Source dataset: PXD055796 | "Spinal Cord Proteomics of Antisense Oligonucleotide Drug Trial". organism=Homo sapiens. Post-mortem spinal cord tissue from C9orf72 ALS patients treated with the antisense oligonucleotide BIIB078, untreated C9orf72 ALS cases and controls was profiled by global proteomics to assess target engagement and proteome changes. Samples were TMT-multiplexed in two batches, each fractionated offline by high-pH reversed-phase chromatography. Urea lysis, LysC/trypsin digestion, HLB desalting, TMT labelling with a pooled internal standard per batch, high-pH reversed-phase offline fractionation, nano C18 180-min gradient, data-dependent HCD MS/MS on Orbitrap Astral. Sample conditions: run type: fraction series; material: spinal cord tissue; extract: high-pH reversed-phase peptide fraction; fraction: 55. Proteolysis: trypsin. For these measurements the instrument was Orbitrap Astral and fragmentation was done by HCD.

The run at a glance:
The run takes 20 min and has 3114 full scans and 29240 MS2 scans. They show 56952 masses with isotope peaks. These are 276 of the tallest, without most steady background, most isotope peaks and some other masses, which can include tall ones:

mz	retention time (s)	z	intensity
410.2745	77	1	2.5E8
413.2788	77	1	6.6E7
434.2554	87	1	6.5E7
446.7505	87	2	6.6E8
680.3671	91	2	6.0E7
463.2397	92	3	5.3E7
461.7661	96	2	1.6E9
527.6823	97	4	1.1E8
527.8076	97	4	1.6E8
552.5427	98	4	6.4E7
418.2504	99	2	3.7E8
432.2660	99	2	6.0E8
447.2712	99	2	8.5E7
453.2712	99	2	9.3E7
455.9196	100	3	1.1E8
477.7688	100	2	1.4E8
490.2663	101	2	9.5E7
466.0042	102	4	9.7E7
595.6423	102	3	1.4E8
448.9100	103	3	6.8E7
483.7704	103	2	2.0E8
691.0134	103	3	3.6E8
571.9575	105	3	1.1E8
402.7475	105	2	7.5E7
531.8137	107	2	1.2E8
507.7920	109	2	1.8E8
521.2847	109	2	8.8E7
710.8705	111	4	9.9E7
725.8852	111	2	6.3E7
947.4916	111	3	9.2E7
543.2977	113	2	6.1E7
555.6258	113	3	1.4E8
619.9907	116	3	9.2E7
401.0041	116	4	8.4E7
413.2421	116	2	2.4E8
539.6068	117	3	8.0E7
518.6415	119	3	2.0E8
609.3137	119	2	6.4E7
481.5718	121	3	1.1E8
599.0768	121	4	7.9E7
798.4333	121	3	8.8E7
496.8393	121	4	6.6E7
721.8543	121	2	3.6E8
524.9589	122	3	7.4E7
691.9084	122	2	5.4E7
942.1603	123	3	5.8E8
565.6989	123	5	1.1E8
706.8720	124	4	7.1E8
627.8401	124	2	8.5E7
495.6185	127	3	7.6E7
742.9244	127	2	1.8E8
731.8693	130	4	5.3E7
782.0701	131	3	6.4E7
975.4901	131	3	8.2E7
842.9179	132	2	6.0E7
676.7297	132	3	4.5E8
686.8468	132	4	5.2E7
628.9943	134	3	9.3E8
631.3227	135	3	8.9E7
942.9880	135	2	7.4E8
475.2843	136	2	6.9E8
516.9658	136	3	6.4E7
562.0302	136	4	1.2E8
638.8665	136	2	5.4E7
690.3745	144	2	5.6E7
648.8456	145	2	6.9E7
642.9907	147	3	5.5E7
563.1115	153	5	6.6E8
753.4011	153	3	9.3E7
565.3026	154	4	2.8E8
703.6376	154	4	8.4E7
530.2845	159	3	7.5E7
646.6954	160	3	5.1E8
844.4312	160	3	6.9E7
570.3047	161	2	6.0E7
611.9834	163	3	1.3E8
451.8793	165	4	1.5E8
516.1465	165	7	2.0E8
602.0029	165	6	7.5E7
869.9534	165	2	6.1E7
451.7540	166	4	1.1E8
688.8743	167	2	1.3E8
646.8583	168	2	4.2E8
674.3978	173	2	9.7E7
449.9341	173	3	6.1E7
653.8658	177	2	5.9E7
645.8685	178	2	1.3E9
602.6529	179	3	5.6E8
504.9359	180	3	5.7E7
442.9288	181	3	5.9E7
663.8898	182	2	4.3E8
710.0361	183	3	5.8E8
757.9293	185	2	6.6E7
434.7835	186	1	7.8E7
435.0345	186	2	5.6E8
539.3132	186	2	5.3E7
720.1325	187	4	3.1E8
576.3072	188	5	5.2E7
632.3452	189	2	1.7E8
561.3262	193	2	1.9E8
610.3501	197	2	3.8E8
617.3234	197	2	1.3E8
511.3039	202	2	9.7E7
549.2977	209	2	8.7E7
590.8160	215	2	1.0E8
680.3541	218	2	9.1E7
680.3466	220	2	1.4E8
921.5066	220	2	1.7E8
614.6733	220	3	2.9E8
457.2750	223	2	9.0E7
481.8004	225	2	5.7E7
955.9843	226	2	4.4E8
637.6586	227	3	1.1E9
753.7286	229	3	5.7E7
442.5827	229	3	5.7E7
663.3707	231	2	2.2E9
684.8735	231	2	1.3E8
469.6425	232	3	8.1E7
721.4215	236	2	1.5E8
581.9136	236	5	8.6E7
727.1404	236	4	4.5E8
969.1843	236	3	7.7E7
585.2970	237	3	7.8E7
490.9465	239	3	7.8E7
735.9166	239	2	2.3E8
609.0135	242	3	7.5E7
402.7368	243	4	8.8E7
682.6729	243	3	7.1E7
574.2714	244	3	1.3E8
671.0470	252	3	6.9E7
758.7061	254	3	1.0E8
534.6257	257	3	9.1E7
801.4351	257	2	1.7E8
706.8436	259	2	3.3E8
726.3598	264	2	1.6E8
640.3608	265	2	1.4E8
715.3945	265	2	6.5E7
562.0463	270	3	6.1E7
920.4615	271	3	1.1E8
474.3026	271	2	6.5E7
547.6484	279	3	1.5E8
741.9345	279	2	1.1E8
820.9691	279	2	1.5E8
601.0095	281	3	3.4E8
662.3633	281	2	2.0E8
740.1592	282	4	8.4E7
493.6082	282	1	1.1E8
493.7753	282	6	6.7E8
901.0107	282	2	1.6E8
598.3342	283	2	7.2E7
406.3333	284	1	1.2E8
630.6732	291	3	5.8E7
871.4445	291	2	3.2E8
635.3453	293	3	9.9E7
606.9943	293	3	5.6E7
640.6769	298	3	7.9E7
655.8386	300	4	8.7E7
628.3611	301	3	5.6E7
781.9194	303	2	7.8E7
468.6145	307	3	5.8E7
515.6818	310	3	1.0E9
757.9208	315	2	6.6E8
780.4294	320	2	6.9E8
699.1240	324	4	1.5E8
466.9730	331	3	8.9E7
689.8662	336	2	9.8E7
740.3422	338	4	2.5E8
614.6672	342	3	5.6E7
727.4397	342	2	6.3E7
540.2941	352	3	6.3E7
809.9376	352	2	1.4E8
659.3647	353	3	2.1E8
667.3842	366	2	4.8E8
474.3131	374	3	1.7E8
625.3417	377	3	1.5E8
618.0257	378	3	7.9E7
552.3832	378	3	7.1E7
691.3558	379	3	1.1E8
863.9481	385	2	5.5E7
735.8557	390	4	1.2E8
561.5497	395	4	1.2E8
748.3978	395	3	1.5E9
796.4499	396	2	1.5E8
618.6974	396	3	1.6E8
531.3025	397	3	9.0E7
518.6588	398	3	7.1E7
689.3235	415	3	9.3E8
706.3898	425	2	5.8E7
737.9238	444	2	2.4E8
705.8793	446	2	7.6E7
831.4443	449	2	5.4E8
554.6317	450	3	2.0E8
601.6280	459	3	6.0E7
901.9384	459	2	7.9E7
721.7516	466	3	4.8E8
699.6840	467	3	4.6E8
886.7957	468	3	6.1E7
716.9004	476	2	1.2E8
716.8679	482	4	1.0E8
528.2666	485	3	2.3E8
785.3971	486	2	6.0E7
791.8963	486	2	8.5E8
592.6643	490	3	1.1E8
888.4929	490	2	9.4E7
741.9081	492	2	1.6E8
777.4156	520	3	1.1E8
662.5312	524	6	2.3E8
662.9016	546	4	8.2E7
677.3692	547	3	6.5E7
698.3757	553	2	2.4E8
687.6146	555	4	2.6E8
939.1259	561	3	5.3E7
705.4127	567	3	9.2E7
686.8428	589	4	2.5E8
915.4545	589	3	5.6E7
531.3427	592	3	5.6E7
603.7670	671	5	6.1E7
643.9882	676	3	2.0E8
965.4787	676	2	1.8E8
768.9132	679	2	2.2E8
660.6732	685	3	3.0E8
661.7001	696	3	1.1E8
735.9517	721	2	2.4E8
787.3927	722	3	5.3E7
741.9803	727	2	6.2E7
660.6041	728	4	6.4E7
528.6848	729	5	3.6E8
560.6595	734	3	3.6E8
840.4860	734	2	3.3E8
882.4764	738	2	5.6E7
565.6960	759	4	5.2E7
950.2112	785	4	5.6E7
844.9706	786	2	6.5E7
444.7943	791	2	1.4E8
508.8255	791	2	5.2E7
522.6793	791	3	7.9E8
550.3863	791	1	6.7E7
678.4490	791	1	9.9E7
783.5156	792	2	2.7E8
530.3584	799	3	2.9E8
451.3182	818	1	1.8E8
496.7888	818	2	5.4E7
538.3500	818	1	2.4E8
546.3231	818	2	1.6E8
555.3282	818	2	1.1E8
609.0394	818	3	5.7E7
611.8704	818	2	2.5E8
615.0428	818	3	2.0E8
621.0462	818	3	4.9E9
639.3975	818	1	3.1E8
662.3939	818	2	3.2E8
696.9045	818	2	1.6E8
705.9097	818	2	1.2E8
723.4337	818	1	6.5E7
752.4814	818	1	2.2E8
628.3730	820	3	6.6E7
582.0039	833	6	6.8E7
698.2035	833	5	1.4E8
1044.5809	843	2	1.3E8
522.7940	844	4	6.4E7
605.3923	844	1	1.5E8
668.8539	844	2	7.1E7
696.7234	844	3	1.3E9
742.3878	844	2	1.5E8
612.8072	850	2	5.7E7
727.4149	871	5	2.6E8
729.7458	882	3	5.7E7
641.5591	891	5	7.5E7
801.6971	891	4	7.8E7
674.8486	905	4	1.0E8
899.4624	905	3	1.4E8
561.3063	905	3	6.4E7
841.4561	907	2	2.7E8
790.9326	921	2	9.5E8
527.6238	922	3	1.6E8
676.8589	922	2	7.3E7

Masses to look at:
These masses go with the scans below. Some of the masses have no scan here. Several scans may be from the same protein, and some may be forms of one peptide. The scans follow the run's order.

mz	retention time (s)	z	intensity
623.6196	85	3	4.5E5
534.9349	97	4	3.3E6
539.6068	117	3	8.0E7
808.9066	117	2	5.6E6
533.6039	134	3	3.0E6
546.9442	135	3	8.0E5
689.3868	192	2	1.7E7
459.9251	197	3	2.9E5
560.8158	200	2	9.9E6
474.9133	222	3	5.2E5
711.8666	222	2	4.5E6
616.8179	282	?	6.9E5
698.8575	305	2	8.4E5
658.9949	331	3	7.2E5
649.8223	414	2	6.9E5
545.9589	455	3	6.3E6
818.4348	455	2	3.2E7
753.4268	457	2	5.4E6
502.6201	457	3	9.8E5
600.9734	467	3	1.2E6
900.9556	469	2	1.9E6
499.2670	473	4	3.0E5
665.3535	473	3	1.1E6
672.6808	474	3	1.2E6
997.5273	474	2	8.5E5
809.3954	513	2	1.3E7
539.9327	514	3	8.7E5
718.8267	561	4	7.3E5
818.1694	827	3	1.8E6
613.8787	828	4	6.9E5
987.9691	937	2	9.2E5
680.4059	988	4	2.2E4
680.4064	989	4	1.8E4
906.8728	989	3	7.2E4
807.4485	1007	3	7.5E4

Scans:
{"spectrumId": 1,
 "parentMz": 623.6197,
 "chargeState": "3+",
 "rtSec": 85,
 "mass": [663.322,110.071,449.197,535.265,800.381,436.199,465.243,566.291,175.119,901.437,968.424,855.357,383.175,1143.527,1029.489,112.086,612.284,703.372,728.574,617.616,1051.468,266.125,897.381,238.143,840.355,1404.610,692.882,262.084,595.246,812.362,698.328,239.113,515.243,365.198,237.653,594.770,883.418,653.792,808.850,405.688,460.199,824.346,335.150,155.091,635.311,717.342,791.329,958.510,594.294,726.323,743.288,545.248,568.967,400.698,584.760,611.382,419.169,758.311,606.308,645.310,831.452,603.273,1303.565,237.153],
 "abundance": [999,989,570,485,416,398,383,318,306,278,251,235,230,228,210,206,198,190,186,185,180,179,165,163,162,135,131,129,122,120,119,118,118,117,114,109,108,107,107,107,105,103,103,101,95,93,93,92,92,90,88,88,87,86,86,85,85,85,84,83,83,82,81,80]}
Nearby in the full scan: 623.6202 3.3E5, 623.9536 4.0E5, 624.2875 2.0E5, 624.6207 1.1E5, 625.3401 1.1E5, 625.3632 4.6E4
Best hit: (tmtpro)-C(cam)TC(cam)NGATHQVTC(cam)R (confidence 99%)
Protein: IgGFc-binding protein (FCGBP, Q9Y6R7)
Ion assignments:
110.071 → Imm-H
112.086 → Imm-R-NH3
175.119 → y1
239.113 → internal TH
262.084 → internal TC(cam)
266.125 → internal HQ
335.150 → y2
400.698 → y6++
419.169 → y3-NH3
436.199 → y3
465.243 → b1
515.243 → y9++
535.265 → y4
566.291 → b2
594.770 → b8-H2O++
595.246 → b8-NH3++
617.616 → precursor-H2O+++
645.310 → y5-H2O
663.322 → y5
698.328 → a3
717.342 → b10++
726.323 → b3
800.381 → y6
840.355 → b4
883.418 → y7-H2O
897.381 → b5
901.437 → y7
968.424 → b6
1029.489 → y9
1051.468 → b7-H2O
1143.527 → y10
1303.565 → y11
1404.610 → y12

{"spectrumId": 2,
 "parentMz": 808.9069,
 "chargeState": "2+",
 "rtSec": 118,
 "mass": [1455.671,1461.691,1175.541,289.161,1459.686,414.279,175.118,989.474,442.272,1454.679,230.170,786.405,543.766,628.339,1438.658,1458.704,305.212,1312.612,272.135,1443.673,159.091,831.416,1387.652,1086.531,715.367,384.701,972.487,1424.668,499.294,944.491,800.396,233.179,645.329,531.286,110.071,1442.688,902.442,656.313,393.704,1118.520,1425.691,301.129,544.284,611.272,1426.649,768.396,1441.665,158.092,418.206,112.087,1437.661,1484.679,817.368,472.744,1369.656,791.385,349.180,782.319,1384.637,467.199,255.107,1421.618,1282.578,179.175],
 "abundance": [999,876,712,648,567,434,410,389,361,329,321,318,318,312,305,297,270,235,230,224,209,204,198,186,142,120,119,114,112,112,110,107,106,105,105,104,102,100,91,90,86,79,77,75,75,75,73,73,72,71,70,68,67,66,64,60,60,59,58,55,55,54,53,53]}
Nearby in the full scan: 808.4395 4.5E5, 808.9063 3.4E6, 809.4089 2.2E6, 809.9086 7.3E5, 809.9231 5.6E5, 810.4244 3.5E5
Best hit: (tmtpro)-HGESAWNLENR (confidence 99%)
Protein: Phosphoglycerate mutase 1 (PGAM1, P18669)
Ion assignments:
110.071 → Imm-H
112.087 → Imm-R-NH3
158.092 → y1-NH3
159.091 → Imm-W
175.118 → y1
272.135 → y2-NH3
289.161 → y2
301.129 → internal WN
305.212 → whole tag
384.701 → b5-H2O++
393.704 → b5++
414.279 → a1
418.206 → y3
442.272 → b1
499.294 → b2
531.286 → y4
543.766 → b7++
628.339 → b3
645.329 → y5
656.313 → b9-NH3++
715.367 → b4
768.396 → b5-H2O
786.405 → b5
800.396 → precursor-NH3++
831.416 → y6
902.442 → y7
944.491 → a6
972.487 → b6
989.474 → y8
1086.531 → b7
1118.520 → y9
1175.541 → y10
1442.688 → b10

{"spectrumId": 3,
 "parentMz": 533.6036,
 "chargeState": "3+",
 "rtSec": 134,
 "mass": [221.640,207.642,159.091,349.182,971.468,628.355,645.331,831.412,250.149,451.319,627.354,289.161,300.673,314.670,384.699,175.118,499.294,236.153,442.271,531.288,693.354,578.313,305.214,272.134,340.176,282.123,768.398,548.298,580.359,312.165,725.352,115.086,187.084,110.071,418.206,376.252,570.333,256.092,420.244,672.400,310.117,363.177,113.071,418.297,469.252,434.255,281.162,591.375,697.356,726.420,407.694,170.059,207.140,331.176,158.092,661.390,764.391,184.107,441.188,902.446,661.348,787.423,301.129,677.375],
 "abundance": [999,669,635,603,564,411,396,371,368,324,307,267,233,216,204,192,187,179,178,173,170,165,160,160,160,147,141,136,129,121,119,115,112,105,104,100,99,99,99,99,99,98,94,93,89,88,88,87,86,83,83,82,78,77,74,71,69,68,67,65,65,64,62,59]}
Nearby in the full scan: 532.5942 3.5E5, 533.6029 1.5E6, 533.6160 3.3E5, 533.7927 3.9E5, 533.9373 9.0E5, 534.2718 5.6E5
Relative to scan 2, the neutral mass is about 18.01 Da lighter. Shared peaks include scan 2's b2, y1, y2, y3, y4, y5, y6 and y7. Moved by the same mass, divided by the ion's charge: that scan's b4 to 697.356, b5 to 768.398, b5++ to 384.699, y8 to 971.468.
Best hit: (tmtpro)-HGES(-h2o)AWNLENR (confidence 90%)
Protein: Phosphoglycerate mutase 1 (PGAM1, P18669)
Ion assignments:
110.071 → Imm-H
158.092 → y1-NH3
159.091 → Imm-W
175.118 → y1
221.640 → b1++
250.149 → b2++
256.092 → internal GES(-h2o)
272.134 → y2-NH3
289.161 → y2
301.129 → internal WN
305.214 → whole tag
314.670 → b3++
340.176 → b4-H2O++
349.182 → b4++
384.699 → b5++
407.694 → y6-NH3++
418.206 → y3
441.188 → internal S(-h2o)AWN
442.271 → b1
499.294 → b2
531.288 → y4
645.331 → y5
697.356 → b4
768.398 → b5
831.412 → y6
902.446 → y7
971.468 → y8

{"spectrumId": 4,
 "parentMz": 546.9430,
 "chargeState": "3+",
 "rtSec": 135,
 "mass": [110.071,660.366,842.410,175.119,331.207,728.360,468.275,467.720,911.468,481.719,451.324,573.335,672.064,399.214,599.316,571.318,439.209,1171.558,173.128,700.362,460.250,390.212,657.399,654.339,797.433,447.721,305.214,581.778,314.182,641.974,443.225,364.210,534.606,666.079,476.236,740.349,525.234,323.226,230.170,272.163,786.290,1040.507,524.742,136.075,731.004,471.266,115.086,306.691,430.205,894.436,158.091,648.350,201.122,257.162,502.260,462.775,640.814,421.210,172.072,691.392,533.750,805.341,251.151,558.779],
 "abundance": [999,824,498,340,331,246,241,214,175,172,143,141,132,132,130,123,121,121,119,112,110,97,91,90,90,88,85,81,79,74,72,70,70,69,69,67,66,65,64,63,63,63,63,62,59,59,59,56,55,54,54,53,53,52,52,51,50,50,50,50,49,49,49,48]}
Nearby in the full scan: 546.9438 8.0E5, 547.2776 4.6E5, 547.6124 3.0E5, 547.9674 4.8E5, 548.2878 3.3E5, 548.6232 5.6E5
Best hit: (tmtpro)-YMENHSIEGVR (confidence 99%)
Protein: Pre-mRNA-processing factor 39 (PRPF39, Q86UA1)
Ion assignments:
110.071 → Imm-H
136.075 → Imm-Y
158.091 → y1-NH3
173.128 → internal SI-CO
175.119 → y1
201.122 → internal SI
257.162 → y2-NH3
305.214 → whole tag
314.182 → y3-NH3
331.207 → y3
390.212 → y7-H2O++
399.214 → y7++
443.225 → y4-NH3
447.721 → y8-NH3++
460.250 → y4
468.275 → b1
481.719 → b5-NH3++
524.742 → b6-H2O++
525.234 → b6-NH3++
533.750 → b6++
571.318 → a2
573.335 → y5
581.778 → b7-NH3++
599.316 → b2
660.366 → y6
700.362 → a3
728.360 → b3
797.433 → y7
842.410 → b4
894.436 → y8-NH3
911.468 → y8
1040.507 → y9
1171.558 → y10

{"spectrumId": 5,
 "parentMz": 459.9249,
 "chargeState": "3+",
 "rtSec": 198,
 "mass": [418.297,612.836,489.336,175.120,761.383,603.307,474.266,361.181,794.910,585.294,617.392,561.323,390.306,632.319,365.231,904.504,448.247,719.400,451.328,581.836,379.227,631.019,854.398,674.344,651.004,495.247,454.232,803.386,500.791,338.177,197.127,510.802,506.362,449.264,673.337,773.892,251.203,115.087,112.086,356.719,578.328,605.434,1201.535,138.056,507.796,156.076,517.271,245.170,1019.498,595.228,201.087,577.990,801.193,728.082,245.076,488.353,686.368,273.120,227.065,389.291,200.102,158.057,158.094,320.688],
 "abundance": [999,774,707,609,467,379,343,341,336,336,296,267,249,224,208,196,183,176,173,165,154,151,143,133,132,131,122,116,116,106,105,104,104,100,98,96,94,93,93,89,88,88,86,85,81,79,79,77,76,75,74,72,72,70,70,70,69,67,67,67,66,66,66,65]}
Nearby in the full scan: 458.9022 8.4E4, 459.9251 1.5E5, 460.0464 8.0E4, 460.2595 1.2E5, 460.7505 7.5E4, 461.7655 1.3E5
Best hit: (tmtpro)-IAQSAELADR (confidence 99%)
Protein: Microtubule-actin cross-linking factor 1, isoforms 1/2/3/4/5 (MACF1, Q9UPN3)
Ion assignments:
112.086 → Imm-R-NH3
158.094 → y1-NH3
175.120 → y1
200.102 → internal AQ
201.087 → internal AE
273.120 → y2-NH3
361.181 → y3
390.306 → a1
418.297 → b1
474.266 → y4
489.336 → b2
585.294 → y5-H2O
603.307 → y5
617.392 → b3
674.344 → y6
761.383 → y7
904.504 → b6

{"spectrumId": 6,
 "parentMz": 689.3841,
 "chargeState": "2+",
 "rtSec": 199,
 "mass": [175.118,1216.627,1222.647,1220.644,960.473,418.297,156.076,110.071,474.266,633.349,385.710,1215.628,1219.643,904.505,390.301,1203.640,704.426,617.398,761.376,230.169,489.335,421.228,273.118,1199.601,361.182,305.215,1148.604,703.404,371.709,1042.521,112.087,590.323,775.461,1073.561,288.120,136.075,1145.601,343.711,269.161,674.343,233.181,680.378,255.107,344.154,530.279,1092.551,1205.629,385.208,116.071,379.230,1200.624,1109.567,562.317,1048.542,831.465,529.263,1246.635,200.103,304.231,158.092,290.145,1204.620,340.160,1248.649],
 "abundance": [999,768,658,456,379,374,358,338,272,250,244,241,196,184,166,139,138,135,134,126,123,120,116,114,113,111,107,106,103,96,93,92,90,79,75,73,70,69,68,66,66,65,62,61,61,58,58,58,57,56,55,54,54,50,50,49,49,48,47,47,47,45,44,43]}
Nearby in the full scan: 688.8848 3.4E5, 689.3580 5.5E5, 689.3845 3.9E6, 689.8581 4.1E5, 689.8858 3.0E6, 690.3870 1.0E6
The same neutral mass as scan 5, in a different charge state and at about the same time. Recurring here: scan 5's b2, b3, b6, y1, y3, y4, y6 and y7.
Best hit: (tmtpro)-IAQSAELADR (confidence 99%)
Protein: Microtubule-actin cross-linking factor 1, isoforms 1/2/3/4/5 (MACF1, Q9UPN3)
Ion assignments:
112.087 → Imm-R-NH3
158.092 → y1-NH3
175.118 → y1
273.118 → y2-NH3
288.120 → internal SAE
290.145 → y2
305.215 → whole tag
344.154 → y3-NH3
361.182 → y3
385.208 → internal AELA
390.301 → a1
418.297 → b1
474.266 → y4
489.335 → b2
617.398 → b3
674.343 → y6
680.378 → precursor-H2O++
704.426 → b4
761.376 → y7
775.461 → b5
904.505 → b6
960.473 → y9

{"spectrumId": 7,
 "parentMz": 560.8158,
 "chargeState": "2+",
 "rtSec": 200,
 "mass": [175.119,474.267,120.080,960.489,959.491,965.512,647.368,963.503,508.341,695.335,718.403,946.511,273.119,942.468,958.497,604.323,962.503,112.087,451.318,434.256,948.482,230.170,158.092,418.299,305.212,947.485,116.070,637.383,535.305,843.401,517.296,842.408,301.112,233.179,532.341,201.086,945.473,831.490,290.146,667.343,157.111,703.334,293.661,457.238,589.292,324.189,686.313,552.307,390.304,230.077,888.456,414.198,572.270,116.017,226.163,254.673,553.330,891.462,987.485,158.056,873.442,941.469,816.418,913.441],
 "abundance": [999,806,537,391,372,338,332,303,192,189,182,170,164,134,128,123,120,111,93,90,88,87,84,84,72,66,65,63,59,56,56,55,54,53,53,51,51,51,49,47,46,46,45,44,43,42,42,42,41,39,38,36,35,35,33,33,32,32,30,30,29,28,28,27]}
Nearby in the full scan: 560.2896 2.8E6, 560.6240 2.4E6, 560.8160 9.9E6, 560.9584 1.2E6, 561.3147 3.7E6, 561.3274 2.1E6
Best hit: (tmtpro)-LNDALDR (confidence 99%)
Protein: Microtubule-actin cross-linking factor 1, isoforms 1/2/3/4/5 (MACF1, Q9UPN3) (or a close relative)
Ion assignments:
112.087 → Imm-R-NH3
158.092 → y1-NH3
175.119 → y1
230.077 → internal ND
273.119 → y2-NH3
290.146 → y2
301.112 → internal NDA
305.212 → whole tag
390.304 → a1
414.198 → internal NDAL
418.299 → b1
457.238 → y4-NH3
474.267 → y4
532.341 → b2
552.307 → precursor-NH3++
572.270 → y5-NH3
589.292 → y5
647.368 → b3
686.313 → y6-NH3
703.334 → y6
718.403 → b4
831.490 → b5
946.511 → b6
Probably co-isolated: (tmtpro)-ETC(cam)FAEEGK(tmtpro), 3+, precursor 560.29. Ions: y1 451.318, y2 508.341, b2 535.305, y3 637.383, b3 695.335, b4 842.408, b5 913.441

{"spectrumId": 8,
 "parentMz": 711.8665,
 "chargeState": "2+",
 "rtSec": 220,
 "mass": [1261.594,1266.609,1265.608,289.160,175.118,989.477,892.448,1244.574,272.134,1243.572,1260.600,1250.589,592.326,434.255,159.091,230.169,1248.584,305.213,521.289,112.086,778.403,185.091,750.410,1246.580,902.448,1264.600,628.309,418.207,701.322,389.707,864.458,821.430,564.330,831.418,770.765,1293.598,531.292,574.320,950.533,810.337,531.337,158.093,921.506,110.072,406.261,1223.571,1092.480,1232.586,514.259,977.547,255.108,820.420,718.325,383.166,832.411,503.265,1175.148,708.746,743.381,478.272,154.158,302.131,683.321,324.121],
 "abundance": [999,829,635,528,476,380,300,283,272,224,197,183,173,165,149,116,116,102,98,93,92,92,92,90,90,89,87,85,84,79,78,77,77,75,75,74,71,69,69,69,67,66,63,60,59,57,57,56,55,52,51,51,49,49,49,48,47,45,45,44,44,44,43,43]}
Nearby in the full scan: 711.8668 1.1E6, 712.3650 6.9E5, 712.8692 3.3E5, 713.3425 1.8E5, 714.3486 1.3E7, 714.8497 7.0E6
Relative to scan 2, this peptide measures about 194.08 Da lighter. Shared peaks include that scan's y1, y2, y3, y4, y6, y7 and y8. Shifted by that mass: scan 2's b3 to 434.255 (b1 here), b4 to 521.289 (b2 here), b5 to 592.326 (b3 here), b6 to 778.403 (b4 here), b7 to 892.448 (b5 here).
Best hit: (tmtpro)-ESAWNLENR (confidence 99%)
Protein: Phosphoglycerate mutase 1 (PGAM1, P18669)
Ion assignments:
112.086 → Imm-R-NH3
158.093 → y1-NH3
159.091 → Imm-W
175.118 → y1
272.134 → y2-NH3
289.160 → y2
305.213 → whole tag
406.261 → a1
418.207 → y3
434.255 → b1
514.259 → y4-NH3
521.289 → b2
531.292 → y4
564.330 → a3
574.320 → b3-H2O
592.326 → b3
628.309 → y5-NH3
750.410 → a4
778.403 → b4
831.418 → y6
864.458 → a5
892.448 → b5
902.448 → y7
989.477 → y8

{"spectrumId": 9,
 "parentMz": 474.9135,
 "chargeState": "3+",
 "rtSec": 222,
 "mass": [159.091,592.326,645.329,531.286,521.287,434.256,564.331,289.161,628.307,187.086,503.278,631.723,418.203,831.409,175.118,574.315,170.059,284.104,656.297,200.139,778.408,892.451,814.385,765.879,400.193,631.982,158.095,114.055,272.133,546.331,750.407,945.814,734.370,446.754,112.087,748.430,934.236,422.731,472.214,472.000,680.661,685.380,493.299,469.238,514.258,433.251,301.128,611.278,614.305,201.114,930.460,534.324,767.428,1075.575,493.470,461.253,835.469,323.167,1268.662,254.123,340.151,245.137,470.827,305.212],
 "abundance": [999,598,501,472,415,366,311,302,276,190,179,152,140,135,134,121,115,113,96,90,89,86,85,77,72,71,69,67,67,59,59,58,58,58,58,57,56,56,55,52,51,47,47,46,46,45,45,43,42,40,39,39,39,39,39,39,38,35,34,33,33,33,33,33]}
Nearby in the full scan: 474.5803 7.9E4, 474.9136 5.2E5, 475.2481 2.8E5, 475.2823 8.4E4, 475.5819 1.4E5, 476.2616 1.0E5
Same neutral mass as scan 8, in a different charge state and at about the same time. The peaks in common include that scan's b3, b4, b5, y1, y2, y3, y4 and y6.
Best hit: (tmtpro)-ESAWNLENR (confidence 99%)
Protein: Phosphoglycerate mutase 1 (PGAM1, P18669)
Ion assignments:
112.087 → Imm-R-NH3
158.095 → y1-NH3
159.091 → Imm-W
175.118 → y1
272.133 → y2-NH3
289.161 → y2
301.128 → internal WN
305.212 → whole tag
323.167 → y5++
400.193 → y3-H2O
418.203 → y3
434.256 → b1
469.238 → precursor-NH3+++
493.299 → a2
503.278 → b2-H2O
514.258 → y4-NH3
521.287 → b2
531.286 → y4
564.331 → a3
574.315 → b3-H2O
592.326 → b3
628.307 → y5-NH3
645.329 → y5
750.407 → a4
778.408 → b4
814.385 → y6-NH3
831.409 → y6
892.451 → b5

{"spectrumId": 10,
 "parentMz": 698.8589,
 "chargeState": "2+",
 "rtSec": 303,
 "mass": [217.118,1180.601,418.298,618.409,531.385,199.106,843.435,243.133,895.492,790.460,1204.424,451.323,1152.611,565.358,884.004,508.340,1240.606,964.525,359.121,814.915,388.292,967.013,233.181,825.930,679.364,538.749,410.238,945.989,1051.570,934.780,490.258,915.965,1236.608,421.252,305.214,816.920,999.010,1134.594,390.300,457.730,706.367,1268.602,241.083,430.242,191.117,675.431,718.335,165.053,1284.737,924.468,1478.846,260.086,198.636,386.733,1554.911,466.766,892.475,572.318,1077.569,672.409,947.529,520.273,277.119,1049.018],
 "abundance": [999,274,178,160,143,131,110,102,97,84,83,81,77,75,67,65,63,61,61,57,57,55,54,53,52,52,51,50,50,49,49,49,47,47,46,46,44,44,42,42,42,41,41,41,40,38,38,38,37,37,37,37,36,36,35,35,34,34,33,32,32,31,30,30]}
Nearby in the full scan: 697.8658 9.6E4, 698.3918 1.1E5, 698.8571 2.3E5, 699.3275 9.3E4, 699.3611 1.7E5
Best hit: (tmtpro)-LISGDSSSEPT (confidence 99%)
Protein: Collagen alpha-1(XXVIII) chain (COL28A1, Q2UY09)
Ion assignments:
199.106 → y2-H2O
217.118 → y2
260.086 → internal SGD
305.214 → whole tag
390.300 → a1
418.298 → b1
531.385 → b2
618.409 → b3
675.431 → b4
790.460 → b5
964.525 → b7
1051.570 → b8
1152.611 → a9
1180.601 → b9

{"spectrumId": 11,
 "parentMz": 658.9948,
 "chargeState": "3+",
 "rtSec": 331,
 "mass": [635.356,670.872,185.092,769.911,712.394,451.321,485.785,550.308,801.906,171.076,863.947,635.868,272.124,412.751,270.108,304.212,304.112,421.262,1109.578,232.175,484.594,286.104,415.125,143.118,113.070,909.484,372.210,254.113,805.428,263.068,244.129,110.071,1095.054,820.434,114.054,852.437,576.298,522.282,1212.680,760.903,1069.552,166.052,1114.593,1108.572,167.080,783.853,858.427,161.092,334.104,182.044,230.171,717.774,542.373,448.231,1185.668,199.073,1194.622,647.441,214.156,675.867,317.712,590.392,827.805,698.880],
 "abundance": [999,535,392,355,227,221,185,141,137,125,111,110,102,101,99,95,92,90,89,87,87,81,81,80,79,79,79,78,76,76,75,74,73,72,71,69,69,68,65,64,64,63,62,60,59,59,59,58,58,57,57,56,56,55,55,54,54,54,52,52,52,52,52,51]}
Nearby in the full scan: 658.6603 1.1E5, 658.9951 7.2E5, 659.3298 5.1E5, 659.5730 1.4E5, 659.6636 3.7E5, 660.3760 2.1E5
Best hit: (ac)-AASTDM(ox)AGLEESFRK(tmtpro) (confidence 99%)
Protein: Tubulin polymerization-promoting protein family member 3 (TPPP3, Q9BW30)
Ion assignments:
114.054 → b1
167.080 → b2-H2O
185.092 → b2
244.129 → a3
254.113 → b3-H2O
263.068 → internal DM(ox)
272.124 → b3
286.104 → internal STD-H2O
304.112 → internal STD
304.212 → y2++
334.104 → internal DM(ox)A
412.751 → y4-NH3++
421.262 → y4++
451.321 → y1
485.785 → y5++
550.308 → y6++
590.392 → y2-NH3
635.356 → y8++
670.872 → y9++
769.911 → y11-CH4SO++
801.906 → y11++
820.434 → y12-CH4SO++
852.437 → y12++
1212.680 → y7

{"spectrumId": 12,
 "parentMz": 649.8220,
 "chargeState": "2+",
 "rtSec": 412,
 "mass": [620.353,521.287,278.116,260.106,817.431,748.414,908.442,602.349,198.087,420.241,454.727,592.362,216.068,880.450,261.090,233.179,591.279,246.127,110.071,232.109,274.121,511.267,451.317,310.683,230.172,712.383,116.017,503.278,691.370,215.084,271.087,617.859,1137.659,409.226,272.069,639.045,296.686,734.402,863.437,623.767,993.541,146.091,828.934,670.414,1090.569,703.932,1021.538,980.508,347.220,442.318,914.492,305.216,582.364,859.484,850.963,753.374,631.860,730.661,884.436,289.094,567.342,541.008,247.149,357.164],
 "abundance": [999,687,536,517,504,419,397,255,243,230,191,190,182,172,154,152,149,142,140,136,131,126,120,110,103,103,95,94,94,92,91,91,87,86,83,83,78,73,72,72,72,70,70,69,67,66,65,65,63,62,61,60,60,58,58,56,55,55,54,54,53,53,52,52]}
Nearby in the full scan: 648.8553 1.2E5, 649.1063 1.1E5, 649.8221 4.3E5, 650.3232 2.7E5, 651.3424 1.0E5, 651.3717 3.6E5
Best hit: (tmtpro)-DTVQC(cam)LC(cam)V (confidence 99%)
Protein: Myelin-associated glycoprotein (MAG, P20916)
Ion assignments:
260.106 → y2-H2O
278.116 → y2
305.216 → whole tag
420.241 → b1
503.278 → b2-H2O
521.287 → b2
592.362 → a3
602.349 → b3-H2O
620.353 → b3
748.414 → b4
880.450 → a5
908.442 → b5

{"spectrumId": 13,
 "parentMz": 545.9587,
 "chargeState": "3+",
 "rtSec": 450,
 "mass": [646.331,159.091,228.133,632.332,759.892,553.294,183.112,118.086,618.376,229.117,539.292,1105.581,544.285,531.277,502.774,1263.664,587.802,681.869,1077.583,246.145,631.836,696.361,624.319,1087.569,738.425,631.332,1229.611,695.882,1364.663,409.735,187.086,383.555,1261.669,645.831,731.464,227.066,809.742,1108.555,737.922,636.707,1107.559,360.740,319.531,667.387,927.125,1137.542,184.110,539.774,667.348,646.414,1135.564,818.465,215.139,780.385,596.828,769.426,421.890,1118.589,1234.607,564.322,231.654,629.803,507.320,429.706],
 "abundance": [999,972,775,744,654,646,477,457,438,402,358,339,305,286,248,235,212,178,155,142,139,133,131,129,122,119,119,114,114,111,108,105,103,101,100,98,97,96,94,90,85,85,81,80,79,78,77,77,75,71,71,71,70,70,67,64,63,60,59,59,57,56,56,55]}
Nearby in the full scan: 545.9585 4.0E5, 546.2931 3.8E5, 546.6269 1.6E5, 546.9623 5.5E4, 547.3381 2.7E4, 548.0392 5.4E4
Best hit: (tmtpro)-LREDEGTWVQV (confidence 99%)
Protein: Myelin-associated glycoprotein (MAG, P20916)
Ion assignments:
118.086 → y1
159.091 → Imm-W
228.133 → y2-H2O
229.117 → y2-NH3
246.145 → y2
409.735 → b4++
502.774 → b6++
544.285 → b7-H2O++
553.294 → b7++
632.332 → y5
646.331 → b8++
695.882 → b9++
759.892 → b10++
818.465 → b4
1077.583 → a7
1087.569 → b7-H2O
1105.581 → b7

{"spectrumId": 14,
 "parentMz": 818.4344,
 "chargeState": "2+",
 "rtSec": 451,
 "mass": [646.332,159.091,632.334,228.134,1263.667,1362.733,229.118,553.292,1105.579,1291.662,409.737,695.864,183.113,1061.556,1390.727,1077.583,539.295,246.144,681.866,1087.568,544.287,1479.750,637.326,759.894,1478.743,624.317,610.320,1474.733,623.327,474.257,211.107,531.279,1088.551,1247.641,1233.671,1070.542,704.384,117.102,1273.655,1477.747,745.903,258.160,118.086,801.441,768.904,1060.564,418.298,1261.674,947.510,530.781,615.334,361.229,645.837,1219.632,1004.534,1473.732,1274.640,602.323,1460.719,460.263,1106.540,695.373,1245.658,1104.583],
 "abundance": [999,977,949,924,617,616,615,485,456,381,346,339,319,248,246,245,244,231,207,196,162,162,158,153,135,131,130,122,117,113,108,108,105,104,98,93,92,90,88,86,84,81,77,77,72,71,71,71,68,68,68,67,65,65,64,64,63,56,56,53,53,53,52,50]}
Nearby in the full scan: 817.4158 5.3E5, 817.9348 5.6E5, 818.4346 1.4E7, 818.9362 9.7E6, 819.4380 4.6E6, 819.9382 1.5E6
The same neutral mass as scan 13, in a different charge state and at about the same time. Shared peaks include scan 13's b7, b7++, b8++, b10++, y1, y2 and y5.
Best hit: (tmtpro)-LREDEGTWVQV (confidence 99%)
Protein: Myelin-associated glycoprotein (MAG, P20916)
Ion assignments:
118.086 → y1
159.091 → Imm-W
228.134 → y2-H2O
229.118 → y2-NH3
246.144 → y2
418.298 → b1
474.257 → b5++
544.287 → b7-H2O++
553.292 → b7++
632.334 → y5
637.326 → b8-H2O++
646.332 → b8++
695.864 → b9++
759.894 → b10++
801.441 → b4-NH3
947.510 → b5
1004.534 → b6
1077.583 → a7
1087.568 → b7-H2O
1088.551 → b7-NH3
1105.579 → b7
1263.667 → a8
1273.655 → b8-H2O
1274.640 → b8-NH3
1291.662 → b8
1362.733 → a9
1390.727 → b9

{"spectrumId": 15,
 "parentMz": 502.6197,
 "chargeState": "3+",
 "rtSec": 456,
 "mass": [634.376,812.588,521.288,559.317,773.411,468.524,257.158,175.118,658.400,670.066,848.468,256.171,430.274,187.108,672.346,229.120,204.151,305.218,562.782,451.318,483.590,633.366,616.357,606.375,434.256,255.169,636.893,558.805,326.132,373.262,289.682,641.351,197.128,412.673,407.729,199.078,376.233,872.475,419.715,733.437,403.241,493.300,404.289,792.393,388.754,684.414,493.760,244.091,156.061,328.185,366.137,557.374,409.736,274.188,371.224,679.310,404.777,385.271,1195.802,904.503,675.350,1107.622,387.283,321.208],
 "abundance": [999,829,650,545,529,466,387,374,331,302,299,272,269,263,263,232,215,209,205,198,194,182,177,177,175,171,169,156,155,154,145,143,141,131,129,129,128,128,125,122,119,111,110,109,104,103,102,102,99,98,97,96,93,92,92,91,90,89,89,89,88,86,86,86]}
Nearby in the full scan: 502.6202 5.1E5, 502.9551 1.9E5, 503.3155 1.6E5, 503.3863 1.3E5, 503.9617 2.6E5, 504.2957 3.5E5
Best hit: (tmtpro)-ESIVDVEGVVR (confidence 99%)
Protein: Aspartate--tRNA ligase, cytoplasmic (DARS1, P14868)
Ion assignments:
175.118 → y1
229.120 → internal VE
257.158 → y2-NH3
274.188 → y2
328.185 → internal IVD
373.262 → y3
430.274 → y4
434.256 → b1
493.300 → a2
521.288 → b2
559.317 → y5
606.375 → a3
616.357 → b3-H2O
634.376 → b3
641.351 → y6-NH3
658.400 → y6
733.437 → b4
773.411 → y7
848.468 → b5
872.475 → y8

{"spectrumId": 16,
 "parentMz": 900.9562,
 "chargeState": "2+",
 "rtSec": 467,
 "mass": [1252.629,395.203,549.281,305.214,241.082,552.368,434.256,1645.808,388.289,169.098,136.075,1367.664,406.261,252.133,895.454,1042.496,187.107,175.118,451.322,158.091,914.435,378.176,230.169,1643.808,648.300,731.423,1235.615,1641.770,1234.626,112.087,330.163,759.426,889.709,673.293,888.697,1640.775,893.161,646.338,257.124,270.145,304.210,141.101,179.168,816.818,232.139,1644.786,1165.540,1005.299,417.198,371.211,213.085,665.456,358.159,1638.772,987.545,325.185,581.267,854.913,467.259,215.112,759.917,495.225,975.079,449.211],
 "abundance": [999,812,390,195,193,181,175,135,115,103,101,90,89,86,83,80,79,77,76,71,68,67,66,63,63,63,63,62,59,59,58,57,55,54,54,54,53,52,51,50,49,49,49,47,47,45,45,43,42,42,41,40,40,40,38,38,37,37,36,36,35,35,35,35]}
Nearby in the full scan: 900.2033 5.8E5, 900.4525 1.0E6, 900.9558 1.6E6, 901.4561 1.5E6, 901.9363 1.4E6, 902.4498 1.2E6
Best hit: (tmtpro)-EDPIGAGALYDYGR (confidence 99%)
Protein: NADH-ubiquinone oxidoreductase chain 6 (MT-ND6, P03923)
Ion assignments:
112.087 → Imm-R-NH3
136.075 → Imm-Y
158.091 → y1-NH3
175.118 → y1
213.085 → internal DP
215.112 → y2-NH3
232.139 → y2
257.124 → internal GAGA
305.214 → whole tag
378.176 → y3-NH3
395.203 → y3
406.261 → a1
434.256 → b1
449.211 → y8-NH3++
467.259 → internal PIGAGA
549.281 → b2
646.338 → b3
673.293 → y5
731.423 → a4
759.426 → b4
914.435 → y8
1042.496 → y10
1234.626 → y12-H2O
1235.615 → y12-NH3
1252.629 → y12
1367.664 → y13

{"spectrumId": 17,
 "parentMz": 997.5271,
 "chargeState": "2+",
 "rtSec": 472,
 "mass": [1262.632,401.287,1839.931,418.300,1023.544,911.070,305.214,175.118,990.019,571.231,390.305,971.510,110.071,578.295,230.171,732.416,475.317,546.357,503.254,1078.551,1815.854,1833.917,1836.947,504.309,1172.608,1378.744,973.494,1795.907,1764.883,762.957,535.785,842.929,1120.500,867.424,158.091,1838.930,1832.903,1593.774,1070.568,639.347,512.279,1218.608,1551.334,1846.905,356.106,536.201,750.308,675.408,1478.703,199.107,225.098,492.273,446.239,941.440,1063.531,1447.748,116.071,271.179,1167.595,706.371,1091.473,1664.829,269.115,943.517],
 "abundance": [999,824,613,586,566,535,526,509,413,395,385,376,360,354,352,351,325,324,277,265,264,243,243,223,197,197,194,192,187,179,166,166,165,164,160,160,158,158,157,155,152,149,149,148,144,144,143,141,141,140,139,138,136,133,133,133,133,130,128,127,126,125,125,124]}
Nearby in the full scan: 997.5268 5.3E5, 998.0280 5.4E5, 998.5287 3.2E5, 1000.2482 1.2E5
Best hit: (tmtpro)-IGAADYQPTEQDILR (confidence 99%)
Protein: Guanine nucleotide-binding protein G(o) subunit alpha (GNAO1, P09471)
Ion assignments:
158.091 → y1-NH3
175.118 → y1
271.179 → y2-NH3
305.214 → whole tag
390.305 → a1
401.287 → y3
418.300 → b1
475.317 → b2
546.357 → b3
571.231 → internal PTEQD
732.416 → b5
971.510 → y8
1023.544 → b7
1262.632 → y10
1593.774 → b12

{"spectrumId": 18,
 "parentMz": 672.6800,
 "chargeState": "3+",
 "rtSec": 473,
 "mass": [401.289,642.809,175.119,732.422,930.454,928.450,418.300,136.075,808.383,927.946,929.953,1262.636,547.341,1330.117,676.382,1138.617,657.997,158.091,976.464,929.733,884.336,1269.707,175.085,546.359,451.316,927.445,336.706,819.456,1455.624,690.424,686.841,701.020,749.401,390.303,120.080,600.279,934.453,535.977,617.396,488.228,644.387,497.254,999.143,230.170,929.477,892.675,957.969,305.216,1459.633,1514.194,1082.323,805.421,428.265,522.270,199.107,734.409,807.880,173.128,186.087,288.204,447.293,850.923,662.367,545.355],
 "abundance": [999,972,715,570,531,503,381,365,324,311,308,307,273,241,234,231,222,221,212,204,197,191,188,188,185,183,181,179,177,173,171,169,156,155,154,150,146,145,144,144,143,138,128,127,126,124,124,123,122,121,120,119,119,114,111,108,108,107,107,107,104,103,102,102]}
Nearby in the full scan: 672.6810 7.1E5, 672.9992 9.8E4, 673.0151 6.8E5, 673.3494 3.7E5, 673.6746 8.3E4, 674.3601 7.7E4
Compared with scan 17, this peptide measures about 21.98 Da heavier. Shared peaks include that scan's b1, b3, b5, y1 and y3.
Best hit: (tmtpro)-IGAADYQPTEQDILR with a sodium ion in place of a proton (+21.982 Da); the site is not settled (confidence 90%)
Protein: Guanine nucleotide-binding protein G(o) subunit alpha (GNAO1, P09471)
Ion assignments:
136.075 → Imm-Y
158.091 → y1-NH3
175.119 → y1
288.204 → y2
305.216 → whole tag
390.303 → a1
401.289 → y3
418.300 → b1
497.254 → y8++
546.359 → b3
617.396 → b4
642.809 → y10++
732.422 → b5

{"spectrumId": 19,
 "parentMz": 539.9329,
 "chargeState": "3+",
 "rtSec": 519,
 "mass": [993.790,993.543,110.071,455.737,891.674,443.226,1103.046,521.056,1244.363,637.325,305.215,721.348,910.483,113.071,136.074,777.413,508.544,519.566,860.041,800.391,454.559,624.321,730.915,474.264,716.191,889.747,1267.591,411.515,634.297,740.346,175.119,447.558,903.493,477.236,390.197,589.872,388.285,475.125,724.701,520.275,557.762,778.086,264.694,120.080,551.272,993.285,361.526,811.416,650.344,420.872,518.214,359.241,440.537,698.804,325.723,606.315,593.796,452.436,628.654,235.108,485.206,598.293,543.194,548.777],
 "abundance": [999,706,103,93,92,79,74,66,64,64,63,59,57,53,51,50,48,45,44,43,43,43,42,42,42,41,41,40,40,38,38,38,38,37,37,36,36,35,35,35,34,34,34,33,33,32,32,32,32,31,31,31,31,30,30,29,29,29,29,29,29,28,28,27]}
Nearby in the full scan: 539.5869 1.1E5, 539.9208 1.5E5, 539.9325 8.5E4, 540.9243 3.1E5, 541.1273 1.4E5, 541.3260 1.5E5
Best hit: (tmtpro)-WDDPYYDIAR (confidence 90%)
Protein: Rho GTPase-activating protein 1 (ARHGAP1, Q07960)
Ion assignments:
136.074 → Imm-Y
175.119 → y1
305.215 → whole tag
359.241 → y3
474.264 → y4
606.315 → b2
637.325 → y5
721.348 → b3
800.391 → y6

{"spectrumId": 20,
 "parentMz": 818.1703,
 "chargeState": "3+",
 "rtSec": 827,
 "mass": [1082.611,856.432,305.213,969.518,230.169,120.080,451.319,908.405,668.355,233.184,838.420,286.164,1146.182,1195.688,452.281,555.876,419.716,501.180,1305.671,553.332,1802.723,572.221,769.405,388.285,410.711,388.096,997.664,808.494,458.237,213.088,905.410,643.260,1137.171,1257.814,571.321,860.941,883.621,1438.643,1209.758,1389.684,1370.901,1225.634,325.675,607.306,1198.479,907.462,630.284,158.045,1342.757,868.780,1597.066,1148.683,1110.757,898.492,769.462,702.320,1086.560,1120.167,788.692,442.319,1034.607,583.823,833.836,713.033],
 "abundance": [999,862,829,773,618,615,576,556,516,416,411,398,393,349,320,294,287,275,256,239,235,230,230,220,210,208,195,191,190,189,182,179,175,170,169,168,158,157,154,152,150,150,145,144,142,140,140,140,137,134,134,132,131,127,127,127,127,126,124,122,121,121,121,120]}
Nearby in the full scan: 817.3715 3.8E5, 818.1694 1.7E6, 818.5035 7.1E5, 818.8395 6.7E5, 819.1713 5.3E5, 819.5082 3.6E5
Best hit: (tmtpro)-FTDTSIILFLNK(tmtpro)K(tmtpro) (confidence 99%)
Protein: a variant or close relative of Guanine nucleotide-binding protein G(o) subunit alpha (GNAO1, P09471)
Ion assignments:
120.080 → Imm-F
305.213 → whole tag
442.319 → y2++
451.319 → y1
452.281 → b1
553.332 → b2
555.876 → y4++
668.355 → b3
769.405 → b4
838.420 → b5-H2O
856.432 → b5
883.621 → y2
969.518 → b6
997.664 → y3
1082.611 → b7
1110.757 → y4
1195.688 → b8
1257.814 → y5
1342.757 → b9
1370.901 → y6
1597.066 → y8

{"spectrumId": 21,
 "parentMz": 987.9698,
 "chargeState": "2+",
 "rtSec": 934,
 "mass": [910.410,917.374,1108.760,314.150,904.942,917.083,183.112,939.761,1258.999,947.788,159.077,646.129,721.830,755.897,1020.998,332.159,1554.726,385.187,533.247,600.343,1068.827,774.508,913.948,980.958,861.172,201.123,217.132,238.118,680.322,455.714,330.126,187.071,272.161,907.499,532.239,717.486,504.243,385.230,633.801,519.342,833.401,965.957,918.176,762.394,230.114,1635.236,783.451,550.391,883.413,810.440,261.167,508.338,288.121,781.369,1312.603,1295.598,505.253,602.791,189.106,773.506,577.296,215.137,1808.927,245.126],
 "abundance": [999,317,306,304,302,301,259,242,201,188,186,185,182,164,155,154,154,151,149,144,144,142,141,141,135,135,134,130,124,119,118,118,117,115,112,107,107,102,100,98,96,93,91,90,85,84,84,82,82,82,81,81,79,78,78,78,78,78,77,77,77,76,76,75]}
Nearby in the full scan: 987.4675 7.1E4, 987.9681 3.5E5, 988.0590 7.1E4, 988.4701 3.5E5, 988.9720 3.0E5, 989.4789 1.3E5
Best hit: (tmtpro)-MEDTEPFSAELLSAM (confidence 70%)
Protein: Guanine nucleotide-binding protein G(o) subunit alpha (GNAO1, P09471), if the peptide is right
Ion assignments:
680.322 → b3
781.369 → b4
910.410 → b5
1312.603 → b9
1554.726 → b11

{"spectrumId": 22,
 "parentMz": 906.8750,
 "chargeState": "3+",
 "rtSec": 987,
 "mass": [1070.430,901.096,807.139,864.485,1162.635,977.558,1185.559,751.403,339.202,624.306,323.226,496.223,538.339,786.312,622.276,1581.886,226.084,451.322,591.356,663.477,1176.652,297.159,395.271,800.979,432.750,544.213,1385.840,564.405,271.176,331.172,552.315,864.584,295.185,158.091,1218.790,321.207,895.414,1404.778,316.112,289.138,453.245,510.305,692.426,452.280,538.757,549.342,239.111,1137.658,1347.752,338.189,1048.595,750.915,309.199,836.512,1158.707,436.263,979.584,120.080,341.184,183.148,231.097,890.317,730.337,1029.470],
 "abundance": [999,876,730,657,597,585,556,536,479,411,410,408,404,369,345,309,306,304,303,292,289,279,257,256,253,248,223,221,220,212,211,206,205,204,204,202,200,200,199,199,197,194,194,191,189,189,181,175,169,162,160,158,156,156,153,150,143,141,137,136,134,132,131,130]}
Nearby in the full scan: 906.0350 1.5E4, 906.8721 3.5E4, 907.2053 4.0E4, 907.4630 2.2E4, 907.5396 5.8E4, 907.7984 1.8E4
Best hit: (tmtpro)-MISDLIAGGIQPLQNLSVLK(tmtpro) (confidence 99%)
Protein: Maleylacetoacetate isomerase (GSTZ1, O43708)
Ion assignments:
339.202 → internal IQP
436.263 → b1
451.322 → y1
453.245 → internal PLQN
549.342 → b2
564.405 → y2
663.477 → y3
751.403 → b4
864.485 → b5
977.558 → b6
1048.595 → b7
1162.635 → b9
1218.790 → y8

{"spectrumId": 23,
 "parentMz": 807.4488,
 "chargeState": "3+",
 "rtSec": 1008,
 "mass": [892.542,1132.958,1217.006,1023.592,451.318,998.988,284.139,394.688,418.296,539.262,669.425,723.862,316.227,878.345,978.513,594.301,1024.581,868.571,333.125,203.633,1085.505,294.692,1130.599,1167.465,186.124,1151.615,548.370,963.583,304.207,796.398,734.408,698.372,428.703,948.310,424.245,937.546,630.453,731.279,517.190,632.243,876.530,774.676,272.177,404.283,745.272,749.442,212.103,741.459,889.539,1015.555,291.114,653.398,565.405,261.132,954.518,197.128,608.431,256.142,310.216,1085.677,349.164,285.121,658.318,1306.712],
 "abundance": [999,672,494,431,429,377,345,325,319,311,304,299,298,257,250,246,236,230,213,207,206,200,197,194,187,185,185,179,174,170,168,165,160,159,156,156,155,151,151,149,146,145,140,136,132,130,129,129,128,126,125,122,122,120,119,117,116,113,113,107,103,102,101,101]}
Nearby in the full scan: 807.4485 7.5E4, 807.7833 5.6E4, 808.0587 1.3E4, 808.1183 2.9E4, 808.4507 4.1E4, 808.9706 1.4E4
Best hit: (tmtpro)-IVIFDMPWLM(ox)NAAFK(tmtpro) (confidence 99%)
Protein: Motile sperm domain-containing protein 2 (MOSPD2, Q8NHP6)
Ion assignments:
418.296 → b1
451.318 → y1
630.453 → b3
669.425 → y3
892.542 → b5
1023.592 → b6
1306.712 → b8

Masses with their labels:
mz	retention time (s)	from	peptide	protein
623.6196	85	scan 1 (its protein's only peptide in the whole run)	(tmtpro)-C(cam)TC(cam)NGATHQVTC(cam)R	FCGBP (rests on one peptide)
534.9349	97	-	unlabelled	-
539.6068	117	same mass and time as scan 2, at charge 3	(tmtpro)-HGESAWNLENR	PGAM1
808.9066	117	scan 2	(tmtpro)-HGESAWNLENR	PGAM1
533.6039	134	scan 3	(tmtpro)-HGES(-h2o)AWNLENR	PGAM1
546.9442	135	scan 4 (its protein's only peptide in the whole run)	(tmtpro)-YMENHSIEGVR	PRPF39 (rests on one peptide)
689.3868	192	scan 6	(tmtpro)-IAQSAELADR	MACF1
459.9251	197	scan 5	(tmtpro)-IAQSAELADR	MACF1
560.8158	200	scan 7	(tmtpro)-LNDALDR	MACF1 (or a close relative)
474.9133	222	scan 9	(tmtpro)-ESAWNLENR	PGAM1
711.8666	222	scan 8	(tmtpro)-ESAWNLENR	PGAM1
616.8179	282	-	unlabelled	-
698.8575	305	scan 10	(tmtpro)-LISGDSSSEPT	COL28A1
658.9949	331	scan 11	(ac)-AASTDM(ox)AGLEESFRK(tmtpro)	TPPP3
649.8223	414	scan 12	(tmtpro)-DTVQC(cam)LC(cam)V	MAG
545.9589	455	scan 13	(tmtpro)-LREDEGTWVQV	MAG
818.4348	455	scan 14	(tmtpro)-LREDEGTWVQV	MAG
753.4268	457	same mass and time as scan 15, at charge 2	(tmtpro)-ESIVDVEGVVR	DARS1
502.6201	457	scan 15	(tmtpro)-ESIVDVEGVVR	DARS1
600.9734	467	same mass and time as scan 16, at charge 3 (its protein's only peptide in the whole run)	(tmtpro)-EDPIGAGALYDYGR	MT-ND6 (rests on one peptide)
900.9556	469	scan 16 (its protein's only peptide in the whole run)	(tmtpro)-EDPIGAGALYDYGR	MT-ND6 (rests on one peptide)
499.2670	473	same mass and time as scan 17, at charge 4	(tmtpro)-IGAADYQPTEQDILR	GNAO1
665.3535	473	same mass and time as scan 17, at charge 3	(tmtpro)-IGAADYQPTEQDILR	GNAO1
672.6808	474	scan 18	(tmtpro)-IGAADYQPTEQDILR, carrying a sodium ion in place of a proton (+21.982 Da) at an undetermined site	GNAO1
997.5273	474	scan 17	(tmtpro)-IGAADYQPTEQDILR	GNAO1
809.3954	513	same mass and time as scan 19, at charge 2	(tmtpro)-WDDPYYDIAR	ARHGAP1
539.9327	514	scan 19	(tmtpro)-WDDPYYDIAR	ARHGAP1
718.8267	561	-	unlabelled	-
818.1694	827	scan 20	(tmtpro)-FTDTSIILFLNK(tmtpro)K(tmtpro)	a variant or close relative of GNAO1
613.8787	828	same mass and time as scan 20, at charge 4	(tmtpro)-FTDTSIILFLNK(tmtpro)K(tmtpro)	a variant or close relative of GNAO1
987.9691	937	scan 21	(tmtpro)-MEDTEPFSAELLSAM (uncertain)	GNAO1, if the peptide is right
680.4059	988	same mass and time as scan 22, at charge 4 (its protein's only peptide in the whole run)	(tmtpro)-MISDLIAGGIQPLQNLSVLK(tmtpro)	GSTZ1 (rests on one peptide)
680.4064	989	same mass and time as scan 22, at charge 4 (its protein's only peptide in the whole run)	(tmtpro)-MISDLIAGGIQPLQNLSVLK(tmtpro)	GSTZ1 (rests on one peptide)
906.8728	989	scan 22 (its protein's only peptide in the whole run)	(tmtpro)-MISDLIAGGIQPLQNLSVLK(tmtpro)	GSTZ1 (rests on one peptide)
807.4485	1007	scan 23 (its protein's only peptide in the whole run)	(tmtpro)-IVIFDMPWLM(ox)NAAFK(tmtpro)	MOSPD2 (rests on one peptide)

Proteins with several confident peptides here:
- Scans 2, 3, 8 and 9: 2 peptides of Phosphoglycerate mutase 1 (PGAM1, P18669). These scans cover residues 11-21 of its 254 residues.
- Scans 5, 6 and 7: 2 peptides of Microtubule-actin cross-linking factor 1, isoforms 1/2/3/4/5 (MACF1, Q9UPN3). These scans cover residues 5411-5420 and 7010-7016 of its 7388 residues. 1 of the peptides could also come from a close relative.
- Scans 12, 13 and 14: 2 peptides of Myelin-associated glycoprotein (MAG, P20916). These scans cover residues 189-199 and 426-433 of its 626 residues.
- Scans 17, 18 and 20: 2 peptides of Guanine nucleotide-binding protein G(o) subunit alpha (GNAO1, P09471) or of its close relatives. Scan 21 may belong here too.